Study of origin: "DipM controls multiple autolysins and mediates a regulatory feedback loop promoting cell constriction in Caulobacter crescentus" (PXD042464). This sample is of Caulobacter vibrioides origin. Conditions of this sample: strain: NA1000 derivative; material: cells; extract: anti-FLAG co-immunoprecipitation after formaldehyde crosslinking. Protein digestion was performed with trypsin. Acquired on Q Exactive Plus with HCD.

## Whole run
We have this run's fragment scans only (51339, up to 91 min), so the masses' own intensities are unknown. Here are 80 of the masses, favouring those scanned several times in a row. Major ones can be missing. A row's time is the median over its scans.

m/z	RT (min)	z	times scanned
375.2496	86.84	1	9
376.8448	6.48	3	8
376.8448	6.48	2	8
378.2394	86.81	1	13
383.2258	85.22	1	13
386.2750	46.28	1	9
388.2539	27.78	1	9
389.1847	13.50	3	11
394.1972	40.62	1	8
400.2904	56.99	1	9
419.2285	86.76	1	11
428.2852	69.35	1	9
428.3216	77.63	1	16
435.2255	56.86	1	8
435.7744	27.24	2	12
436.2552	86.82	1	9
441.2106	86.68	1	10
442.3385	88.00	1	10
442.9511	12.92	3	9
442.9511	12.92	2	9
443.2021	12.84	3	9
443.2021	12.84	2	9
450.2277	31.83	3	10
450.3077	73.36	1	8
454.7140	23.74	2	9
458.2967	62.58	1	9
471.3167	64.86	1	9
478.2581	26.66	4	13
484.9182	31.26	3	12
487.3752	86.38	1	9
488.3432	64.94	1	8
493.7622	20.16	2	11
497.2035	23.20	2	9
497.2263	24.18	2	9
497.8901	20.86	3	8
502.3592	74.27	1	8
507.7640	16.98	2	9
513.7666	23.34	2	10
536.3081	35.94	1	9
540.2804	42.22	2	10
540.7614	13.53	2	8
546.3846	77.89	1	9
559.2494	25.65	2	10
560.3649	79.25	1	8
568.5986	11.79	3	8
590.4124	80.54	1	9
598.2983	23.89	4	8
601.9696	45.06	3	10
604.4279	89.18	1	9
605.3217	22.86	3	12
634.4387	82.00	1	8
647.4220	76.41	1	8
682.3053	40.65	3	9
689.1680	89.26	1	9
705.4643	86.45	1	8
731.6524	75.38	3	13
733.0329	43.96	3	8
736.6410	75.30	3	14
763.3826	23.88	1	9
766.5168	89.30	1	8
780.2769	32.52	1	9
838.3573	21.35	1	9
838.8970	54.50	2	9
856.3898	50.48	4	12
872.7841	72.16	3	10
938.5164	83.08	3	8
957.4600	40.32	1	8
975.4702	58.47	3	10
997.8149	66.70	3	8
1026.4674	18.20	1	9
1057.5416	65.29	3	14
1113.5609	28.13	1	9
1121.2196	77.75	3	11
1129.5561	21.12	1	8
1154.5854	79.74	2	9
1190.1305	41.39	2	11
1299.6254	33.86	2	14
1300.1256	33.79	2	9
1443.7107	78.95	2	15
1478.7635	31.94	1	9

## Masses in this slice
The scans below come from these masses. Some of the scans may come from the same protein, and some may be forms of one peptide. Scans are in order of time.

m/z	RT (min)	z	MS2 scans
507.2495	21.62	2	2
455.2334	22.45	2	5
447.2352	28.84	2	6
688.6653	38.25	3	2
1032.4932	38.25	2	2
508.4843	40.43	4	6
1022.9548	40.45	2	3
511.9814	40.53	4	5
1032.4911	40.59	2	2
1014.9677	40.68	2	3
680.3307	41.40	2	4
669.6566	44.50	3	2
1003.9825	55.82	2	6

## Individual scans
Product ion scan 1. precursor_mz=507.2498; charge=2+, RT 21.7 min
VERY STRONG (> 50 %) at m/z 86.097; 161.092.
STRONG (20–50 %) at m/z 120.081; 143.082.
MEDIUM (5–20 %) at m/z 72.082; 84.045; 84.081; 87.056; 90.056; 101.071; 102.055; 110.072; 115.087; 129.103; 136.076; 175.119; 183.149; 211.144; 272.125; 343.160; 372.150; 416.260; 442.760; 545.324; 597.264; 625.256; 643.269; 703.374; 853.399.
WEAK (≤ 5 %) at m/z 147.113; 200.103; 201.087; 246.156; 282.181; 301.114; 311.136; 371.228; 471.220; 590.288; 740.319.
Annotation:
- y(1) +A, 90.056
- y(2) +A, 161.092
- y(4) +PI, 371.228
- b(2) +AA, 143.082
- b(3) +E, 272.125
- b(4) +A, 343.160
- b(5) +Q, 471.220
- b(7) +GD, 643.269
- b(8) +P, 740.319
- b(9) +I, 853.399
- b(7)-18, 625.256
- a(2), 115.087
- int PI-28, 183.149
- int AQ, 200.103
- int AE, 201.087
- int PI, 211.144
- int PIA, 282.181
- int QGD, 301.114
- int AQGD, 372.150
- imm. E-18, 84.045
- imm. L/I, 86.097
- imm. Q, 101.071
- imm. E, 102.055
Plausible peptides:
1) AAEAQGDPIAA | secure
Protein: Soluble lytic murein transglycosylase SdpA (sdpA, A0A0H3C7P1)

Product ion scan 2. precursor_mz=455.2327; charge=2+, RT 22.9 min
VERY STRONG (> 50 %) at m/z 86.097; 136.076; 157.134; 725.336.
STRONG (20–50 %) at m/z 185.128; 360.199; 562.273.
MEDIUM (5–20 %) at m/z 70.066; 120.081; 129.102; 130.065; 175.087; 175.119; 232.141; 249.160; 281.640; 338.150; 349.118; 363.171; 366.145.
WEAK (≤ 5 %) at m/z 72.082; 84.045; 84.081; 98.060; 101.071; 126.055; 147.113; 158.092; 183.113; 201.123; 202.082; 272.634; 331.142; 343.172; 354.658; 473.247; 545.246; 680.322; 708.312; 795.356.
Annotation:
- y(1) +R, 175.119
- y(2) +G, 232.141
- y(3) +Q, 360.199
- y(4) +W[Oxidation], 562.273
- y(4)(2+), 281.640
- y(5) +Y, 725.336
- y(5)(2+), 363.171
- b(2) +AL, 185.128
- y(1)-17, 158.092
- y(3)-17, 343.172
- y(4)-17, 545.246
- y(5)-17, 708.312
- y(5)-17(2+), 354.658
- a(2), 157.134
- int W[Oxidation]Q, 331.142
- int YW[Oxidation]-28, 338.150
- int YW[Oxidation], 366.145
- imm. Q-17, 84.045
- imm. L/I, 86.097
- imm. Q, 101.071
- imm. Y, 136.076
Plausible peptides:
1) ALYW[Oxidation]QGR | probable
Protein: Soluble lytic murein transglycosylase SdpA (sdpA, A0A0H3C7P1)

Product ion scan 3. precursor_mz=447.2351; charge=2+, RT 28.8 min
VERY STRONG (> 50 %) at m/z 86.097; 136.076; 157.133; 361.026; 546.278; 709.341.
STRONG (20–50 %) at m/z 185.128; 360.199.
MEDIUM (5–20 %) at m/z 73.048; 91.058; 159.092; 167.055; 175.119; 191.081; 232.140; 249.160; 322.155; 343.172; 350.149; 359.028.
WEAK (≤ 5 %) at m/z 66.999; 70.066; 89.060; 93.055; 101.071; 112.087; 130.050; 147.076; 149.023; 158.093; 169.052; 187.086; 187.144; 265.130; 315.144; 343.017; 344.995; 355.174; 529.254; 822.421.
Compared with scan 2, this peptide measures about 16.00 Da lighter. The peaks in common include that scan's b(2), y(1), y(2) and y(3). Shifted by that mass, divided by the ion's charge: that scan's y(4) to 546.278, y(5) to 709.341, y(5)(2+) to 355.174.
Annotation:
- y(1) +R, 175.119
- y(2) +G, 232.140
- y(3) +Q, 360.199
- y(4) +W, 546.278
- y(5) +Y, 709.341
- y(5)(2+), 355.174
- y(6) +L, 822.421
- b(2) +AL, 185.128
- y(1)-17, 158.093
- y(3)-17, 343.172
- y(4)-17, 529.254
- y(4)-17(2+), 265.130
- a(2), 157.133
- int WQ, 315.144
- int YW-28, 322.155
- int YW, 350.149
- imm. L/I, 86.097
- imm. Q, 101.071
- imm. R-17, 112.087
- imm. Y, 136.076
- imm. W, 159.092
Plausible peptides:
1) ALYWQGR | secure
Protein: Soluble lytic murein transglycosylase SdpA (sdpA, A0A0H3C7P1)

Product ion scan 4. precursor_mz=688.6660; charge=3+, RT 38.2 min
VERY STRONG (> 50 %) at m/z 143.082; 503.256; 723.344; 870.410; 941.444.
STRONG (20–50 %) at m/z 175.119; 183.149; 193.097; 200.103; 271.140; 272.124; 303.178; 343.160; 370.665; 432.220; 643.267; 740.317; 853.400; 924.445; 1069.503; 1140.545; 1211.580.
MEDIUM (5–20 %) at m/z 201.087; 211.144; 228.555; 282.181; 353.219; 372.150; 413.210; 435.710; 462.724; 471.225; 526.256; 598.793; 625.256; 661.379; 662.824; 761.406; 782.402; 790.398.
Annotation: nothing assigned
Plausible peptides: unknown

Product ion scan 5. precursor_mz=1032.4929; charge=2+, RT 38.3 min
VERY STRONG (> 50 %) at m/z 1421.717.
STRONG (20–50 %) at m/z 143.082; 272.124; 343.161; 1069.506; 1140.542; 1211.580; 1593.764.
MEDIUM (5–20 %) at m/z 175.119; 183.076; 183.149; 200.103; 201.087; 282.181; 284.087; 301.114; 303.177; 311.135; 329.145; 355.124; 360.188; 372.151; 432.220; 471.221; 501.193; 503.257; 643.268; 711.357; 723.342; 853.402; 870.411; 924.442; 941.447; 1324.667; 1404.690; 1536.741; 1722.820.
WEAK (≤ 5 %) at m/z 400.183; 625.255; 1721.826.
Annotation: nothing assigned
Plausible peptides: unassigned

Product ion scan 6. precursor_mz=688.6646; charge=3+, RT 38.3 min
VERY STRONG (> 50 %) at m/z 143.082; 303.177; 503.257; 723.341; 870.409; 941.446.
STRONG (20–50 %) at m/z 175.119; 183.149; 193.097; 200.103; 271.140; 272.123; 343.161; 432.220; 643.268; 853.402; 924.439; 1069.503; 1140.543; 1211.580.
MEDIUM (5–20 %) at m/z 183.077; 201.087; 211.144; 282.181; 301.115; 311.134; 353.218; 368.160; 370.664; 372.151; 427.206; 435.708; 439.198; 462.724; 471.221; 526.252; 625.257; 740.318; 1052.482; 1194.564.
Annotation: nothing assigned
Plausible peptides: no peptide assigned

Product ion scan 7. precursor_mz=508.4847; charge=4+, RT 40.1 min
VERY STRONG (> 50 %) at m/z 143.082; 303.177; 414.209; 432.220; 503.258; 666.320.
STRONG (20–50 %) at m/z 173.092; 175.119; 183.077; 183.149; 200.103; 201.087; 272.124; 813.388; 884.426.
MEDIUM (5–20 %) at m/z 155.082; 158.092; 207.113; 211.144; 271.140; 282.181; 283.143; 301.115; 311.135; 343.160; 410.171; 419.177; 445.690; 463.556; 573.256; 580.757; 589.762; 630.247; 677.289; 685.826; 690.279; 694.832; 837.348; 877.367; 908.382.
Annotation: nothing assigned
Plausible peptides: none found

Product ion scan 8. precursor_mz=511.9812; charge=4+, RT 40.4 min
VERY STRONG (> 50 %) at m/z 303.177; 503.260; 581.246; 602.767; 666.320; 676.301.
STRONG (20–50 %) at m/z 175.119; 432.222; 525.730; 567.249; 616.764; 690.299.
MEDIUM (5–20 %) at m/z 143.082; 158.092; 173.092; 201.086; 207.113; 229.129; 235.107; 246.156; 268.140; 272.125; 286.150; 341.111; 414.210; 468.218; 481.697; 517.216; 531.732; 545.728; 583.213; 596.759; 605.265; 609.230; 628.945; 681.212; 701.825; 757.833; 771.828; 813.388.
Annotation:
- y(1) +R, 175.119
- y(2) +A, 246.156
- y(3) +G, 303.177
- y(4) +E, 432.222
- y(5) +A, 503.260
- y(6) +Y, 666.320
- y(7) +F, 813.388
- b(2) +AA, 143.082
- b(3) +E, 272.125
- b(7), 681.212
- y(1)-17, 158.092
- y(2)-17, 229.129
- y(3)-17, 286.150
- y(4)-18, 414.210
- int AE-28, 173.092
- int AE, 201.086
- int YA-28, 207.113
- int YA, 235.107
Plausible peptides:
1) AAEAQGDPIAAQAFYAEGAR and a calcium ion in place of two protons (+37.947 Da), position not fixed by the fragments | probable
Protein: Soluble lytic murein transglycosylase SdpA (sdpA, A0A0H3C7P1)

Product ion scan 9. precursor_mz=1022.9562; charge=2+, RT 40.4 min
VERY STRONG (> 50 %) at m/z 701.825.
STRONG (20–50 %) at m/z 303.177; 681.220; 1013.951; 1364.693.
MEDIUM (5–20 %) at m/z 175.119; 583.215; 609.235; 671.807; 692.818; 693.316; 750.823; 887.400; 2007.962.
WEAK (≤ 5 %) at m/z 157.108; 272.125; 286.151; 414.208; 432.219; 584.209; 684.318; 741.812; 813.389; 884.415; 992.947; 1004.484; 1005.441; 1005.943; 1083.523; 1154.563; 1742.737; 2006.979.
Annotation:
- y(1) +R, 175.119
- y(3) +GA, 303.177
- y(4) +E, 432.219
- y(7) +FYA, 813.389
- y(8) +A, 884.415
- y(10) +AQ, 1083.523
- y(11) +A, 1154.563
- y(13) +PI, 1364.693
- y(17)(2+), 887.400
- b(3) +AAE, 272.125
- b(7), 681.220
- b(17), 1742.737
- y(1)-18, 157.108
- y(3)-17, 286.151
- y(4)-18, 414.208
- y(14)-17(2+), 750.823
- precursor-18(2+), 1013.951
Plausible peptides:
1) AAEAQGDPIAAQAFYAEGAR plus a calcium ion in place of two protons (+37.947 Da), site not determined | uncertain
Protein: Soluble lytic murein transglycosylase SdpA (sdpA, A0A0H3C7P1), if the peptide is right

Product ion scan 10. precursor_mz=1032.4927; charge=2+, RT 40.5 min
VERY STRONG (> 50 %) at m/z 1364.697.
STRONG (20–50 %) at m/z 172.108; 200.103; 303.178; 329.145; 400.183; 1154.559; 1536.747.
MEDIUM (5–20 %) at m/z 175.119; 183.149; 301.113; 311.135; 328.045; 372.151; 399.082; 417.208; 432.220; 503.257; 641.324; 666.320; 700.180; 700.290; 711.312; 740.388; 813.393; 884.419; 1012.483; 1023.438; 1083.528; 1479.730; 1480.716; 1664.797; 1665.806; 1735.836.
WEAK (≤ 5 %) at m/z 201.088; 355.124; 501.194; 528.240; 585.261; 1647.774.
Compared with scan 8, the neutral mass is about 19.08 Da heavier. The peaks in common include that scan's y(1), y(3), y(4), y(5), y(6) and y(7). Shifted by that mass: scan 8's b(7) to 700.290.
Annotation:
- y(1) +R, 175.119
- y(3) +GA, 303.178
- y(4) +E, 432.220
- y(5) +A, 503.257
- y(6) +Y, 666.320
- y(7) +F, 813.393
- y(8) +A, 884.419
- y(9) +Q, 1012.483
- y(10) +A, 1083.528
- y(11) +A, 1154.559
- y(13) +PI, 1364.697
- y(14) +D, 1479.730
- y(15) +G, 1536.747
- y(16) +Q, 1664.797
- y(17) +A, 1735.836
- b(2) +[Carbamidomethyl]-AA, 200.103
- b(3) +E, 329.145
- b(4) +A, 400.183
- b(5) +Q, 528.240
- b(6) +G, 585.261
- b(7) +D, 700.290
- y(16)-17, 1647.774
- b(3)-18, 311.135
- a(2), 172.108
- int AE, 201.088
- int QGD, 301.113
- int AQGD, 372.151
- y(16) M+1, 1665.806
Plausible peptides:
1) [Carbamidomethyl]-AAEAQGDPIAAQAFYAEGAR | favoured
Protein: Soluble lytic murein transglycosylase SdpA (sdpA, A0A0H3C7P1), if the peptide is right

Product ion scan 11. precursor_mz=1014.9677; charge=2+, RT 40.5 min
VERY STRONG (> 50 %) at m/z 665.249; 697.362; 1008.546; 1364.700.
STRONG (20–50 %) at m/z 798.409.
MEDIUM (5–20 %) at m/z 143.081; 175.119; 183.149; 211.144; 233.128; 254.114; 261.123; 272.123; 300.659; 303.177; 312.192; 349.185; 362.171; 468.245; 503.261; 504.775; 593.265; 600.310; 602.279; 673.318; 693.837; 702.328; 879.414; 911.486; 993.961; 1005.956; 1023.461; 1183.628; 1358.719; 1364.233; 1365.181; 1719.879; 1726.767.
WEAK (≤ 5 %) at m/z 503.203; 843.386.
Annotation:
- y(1) +R, 175.119
- y(3) +GA, 303.177
- y(5) +AE, 503.261
- y(13), 1364.700
- y(17)(2+), 879.414
- b(2) +AA, 143.081
- b(3) +E, 272.123
- b(7), 665.249
- b(17), 1726.767
- b(3)-18, 254.114
- int PI-28, 183.149
- int PI, 211.144
Plausible peptides:
1) AAEAQGDPIAAQAFYAEGAR, carrying a sodium ion in place of a proton (+21.982 Da) at an undetermined site | uncertain
Protein: Soluble lytic murein transglycosylase SdpA (sdpA, A0A0H3C7P1), if the peptide is right

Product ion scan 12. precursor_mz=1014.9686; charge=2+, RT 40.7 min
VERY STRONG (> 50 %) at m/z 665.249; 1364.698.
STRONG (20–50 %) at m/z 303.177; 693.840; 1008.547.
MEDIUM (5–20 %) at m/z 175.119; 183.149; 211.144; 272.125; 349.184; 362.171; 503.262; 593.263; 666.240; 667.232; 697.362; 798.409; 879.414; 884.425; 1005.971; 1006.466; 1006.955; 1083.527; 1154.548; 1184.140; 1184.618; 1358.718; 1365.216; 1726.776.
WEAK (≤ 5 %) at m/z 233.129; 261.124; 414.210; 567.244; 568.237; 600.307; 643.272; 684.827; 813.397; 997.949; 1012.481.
Compared with scan 8, the neutral mass is about 15.97 Da lighter. Recurring here: scan 8's b(3), y(1), y(3), y(5) and y(7). Moved by the same mass: that scan's b(7) to 665.249.
Annotation:
- y(1) +R, 175.119
- y(3) +GA, 303.177
- y(5) +AE, 503.262
- y(7) +FY, 813.397
- y(8) +A, 884.425
- y(9) +Q, 1012.481
- y(10) +A, 1083.527
- y(11) +A, 1154.548
- y(13) +PI, 1364.698
- y(17)(2+), 879.414
- b(3) +AAE, 272.125
- b(7), 665.249
- b(17), 1726.776
- y(4)-18, 414.210
- precursor-18(2+), 1005.971
- precursor-17(2+), 1006.466
- int PI-28, 183.149
- int PI, 211.144
Plausible peptides:
1) AAEAQGDPIAAQAFYAEGAR and a sodium ion in place of a proton (+21.982 Da), position not fixed by the fragments | probable
Protein: Soluble lytic murein transglycosylase SdpA (sdpA, A0A0H3C7P1)

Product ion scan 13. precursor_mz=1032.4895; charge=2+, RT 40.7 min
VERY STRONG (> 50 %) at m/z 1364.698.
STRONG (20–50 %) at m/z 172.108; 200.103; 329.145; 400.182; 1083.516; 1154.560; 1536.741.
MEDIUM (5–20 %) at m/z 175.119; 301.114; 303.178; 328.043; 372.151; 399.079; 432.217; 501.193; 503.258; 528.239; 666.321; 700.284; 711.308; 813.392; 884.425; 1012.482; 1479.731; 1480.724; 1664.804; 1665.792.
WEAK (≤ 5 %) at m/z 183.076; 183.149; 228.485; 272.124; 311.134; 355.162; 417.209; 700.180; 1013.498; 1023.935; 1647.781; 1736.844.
Compared with scan 8, the neutral mass is about 19.07 Da heavier. Shared peaks include that scan's y(1), y(3), y(4), y(5), y(6) and y(7). Moved by the same mass: scan 8's b(7) to 700.284.
Annotation:
- y(1) +R, 175.119
- y(3) +GA, 303.178
- y(4) +E, 432.217
- y(5) +A, 503.258
- y(6) +Y, 666.321
- y(7) +F, 813.392
- y(8) +A, 884.425
- y(9) +Q, 1012.482
- y(10) +A, 1083.516
- y(11) +A, 1154.560
- y(13) +PI, 1364.698
- y(14) +D, 1479.731
- y(15) +G, 1536.741
- y(16) +Q, 1664.804
- b(2) +[Carbamidomethyl]-AA, 200.103
- b(3) +E, 329.145
- b(4) +A, 400.182
- b(5) +Q, 528.239
- b(7) +GD, 700.284
- y(16)-17, 1647.781
- b(3)-18, 311.134
- a(2), 172.108
- int AEA, 272.124
- int QGD, 301.114
- int AQGD, 372.151
- y(14) M+1, 1480.724
Plausible peptides:
1) [Carbamidomethyl]-AAEAQGDPIAAQAFYAEGAR | favoured
Protein: Soluble lytic murein transglycosylase SdpA (sdpA, A0A0H3C7P1), if the peptide is right

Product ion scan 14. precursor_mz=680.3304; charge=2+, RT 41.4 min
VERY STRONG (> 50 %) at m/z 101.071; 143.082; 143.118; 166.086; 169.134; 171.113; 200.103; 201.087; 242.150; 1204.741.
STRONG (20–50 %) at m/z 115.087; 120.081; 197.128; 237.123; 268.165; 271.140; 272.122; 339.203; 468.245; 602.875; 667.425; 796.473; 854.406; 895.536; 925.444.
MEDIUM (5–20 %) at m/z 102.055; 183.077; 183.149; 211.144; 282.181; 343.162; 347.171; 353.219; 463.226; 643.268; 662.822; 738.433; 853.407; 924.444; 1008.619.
Relative to scan 1, this peptide measures about 346.16 Da heavier. The peaks in common include that scan's b(2), b(3), b(4), b(7) and b(9).
Annotation:
- y(1) +F, 166.086
- y(2) +A, 237.123
- b(2) +AA, 143.082
- b(3) +E, 272.122
- b(4) +A, 343.162
- b(7) +QGD, 643.268
- b(9) +PI, 853.407
- b(10) +A, 924.444
- y(3)-18, 347.171
- a(2), 115.087
- int AAQ, 271.140
- int PIA, 282.181
- int PIAA, 353.219
- imm. Q, 101.071
- imm. E, 102.055
- imm. F, 120.081
Plausible peptides:
1) AAEAQGDPIAAQAF | secure
Protein: Soluble lytic murein transglycosylase SdpA (sdpA, A0A0H3C7P1)

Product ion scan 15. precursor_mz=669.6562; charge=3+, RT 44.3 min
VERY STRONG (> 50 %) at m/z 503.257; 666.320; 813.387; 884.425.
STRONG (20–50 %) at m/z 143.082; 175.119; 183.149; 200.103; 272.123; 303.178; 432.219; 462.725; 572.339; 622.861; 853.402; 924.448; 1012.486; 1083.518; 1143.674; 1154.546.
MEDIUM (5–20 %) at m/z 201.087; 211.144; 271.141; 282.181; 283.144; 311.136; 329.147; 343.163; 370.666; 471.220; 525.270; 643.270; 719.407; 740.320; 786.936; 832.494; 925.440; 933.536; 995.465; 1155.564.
Compared with scan 12, the neutral mass is about 21.98 Da lighter. Shared peaks include scan 12's y(1), y(3), y(5), y(7), y(8), y(9), y(10) and y(11). Moved by the same mass: scan 12's b(7) to 643.270.
Annotation:
- y(1) +R, 175.119
- y(3) +GA, 303.178
- y(4) +E, 432.219
- y(5) +A, 503.257
- y(6) +Y, 666.320
- y(7) +F, 813.387
- y(8) +A, 884.425
- y(9) +Q, 1012.486
- y(10) +A, 1083.518
- y(11) +A, 1154.546
- b(2) +AA, 143.082
- b(3) +E, 272.123
- b(4) +A, 343.163
- b(5) +Q, 471.220
- b(7) +GD, 643.270
- b(8) +P, 740.320
- b(9) +I, 853.402
- b(10) +A, 924.448
- b(11) +A, 995.465
- int PI-28, 183.149
- int AQ, 200.103
- int AE, 201.087
- int PI, 211.144
- int AAQ, 271.141
- int PIA, 282.181
- int EAQ-18, 311.136
- int EAQ, 329.147
Plausible peptides:
1) AAEAQGDPIAAQAFYAEGAR | secure
Protein: Soluble lytic murein transglycosylase SdpA (sdpA, A0A0H3C7P1)

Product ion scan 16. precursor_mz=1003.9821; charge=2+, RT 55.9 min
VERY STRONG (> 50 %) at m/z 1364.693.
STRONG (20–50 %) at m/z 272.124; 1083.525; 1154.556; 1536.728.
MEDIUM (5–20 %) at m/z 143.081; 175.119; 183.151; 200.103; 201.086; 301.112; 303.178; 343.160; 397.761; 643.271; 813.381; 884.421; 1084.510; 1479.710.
The same neutral mass as scan 15, in a different charge state, but 12 min later. Recurring here: that scan's b(4), b(7), y(1), y(3), y(7), y(8), y(10) and y(11).
Annotation:
- y(1) +R, 175.119
- y(3) +GA, 303.178
- y(7), 813.381
- y(8) +A, 884.421
- y(10) +AQ, 1083.525
- y(11) +A, 1154.556
- y(13) +PI, 1364.693
- y(14) +D, 1479.710
- y(15) +G, 1536.728
- b(2) +AA, 143.081
- b(3) +E, 272.124
- b(4) +A, 343.160
- b(7) +QGD, 643.271
- int AQ, 200.103
- int AE, 201.086
- int QGD, 301.112
Plausible peptides:
1) AAEAQGDPIAAQAFYAEGAR | secure
Protein: Soluble lytic murein transglycosylase SdpA (sdpA, A0A0H3C7P1)

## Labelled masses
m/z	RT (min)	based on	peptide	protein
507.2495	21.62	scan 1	AAEAQGDPIAA	sdpA
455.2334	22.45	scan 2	ALYW[Oxidation]QGR	sdpA
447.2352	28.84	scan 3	ALYWQGR	sdpA
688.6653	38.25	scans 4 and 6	unlabelled	-
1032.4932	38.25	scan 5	unlabelled	-
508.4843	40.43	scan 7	unlabelled	-
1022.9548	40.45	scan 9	AAEAQGDPIAAQAFYAEGAR + a calcium ion in place of two protons (+37.947 Da) (site open) (only a guess)	sdpA, if the peptide is right
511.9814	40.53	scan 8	AAEAQGDPIAAQAFYAEGAR with a calcium ion in place of two protons (+37.947 Da) (unlocalised)	sdpA
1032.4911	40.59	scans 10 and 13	[Carbamidomethyl]-AAEAQGDPIAAQAFYAEGAR (uncertain)	sdpA, if the peptide is right
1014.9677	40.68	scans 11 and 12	AAEAQGDPIAAQAFYAEGAR and a sodium ion in place of a proton (+21.982 Da), position not fixed by the fragments	sdpA
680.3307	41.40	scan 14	AAEAQGDPIAAQAF	sdpA
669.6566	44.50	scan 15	AAEAQGDPIAAQAFYAEGAR	sdpA
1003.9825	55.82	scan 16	AAEAQGDPIAAQAFYAEGAR	sdpA

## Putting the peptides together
- Scans 1, 2, 3, 8, 12, 14, 15 and 16: 4 peptides of Soluble lytic murein transglycosylase SdpA (sdpA, A0A0H3C7P1). These scans cover residues 379-405 of its 699 residues. Scans 9, 10, 11 and 13 may belong here too.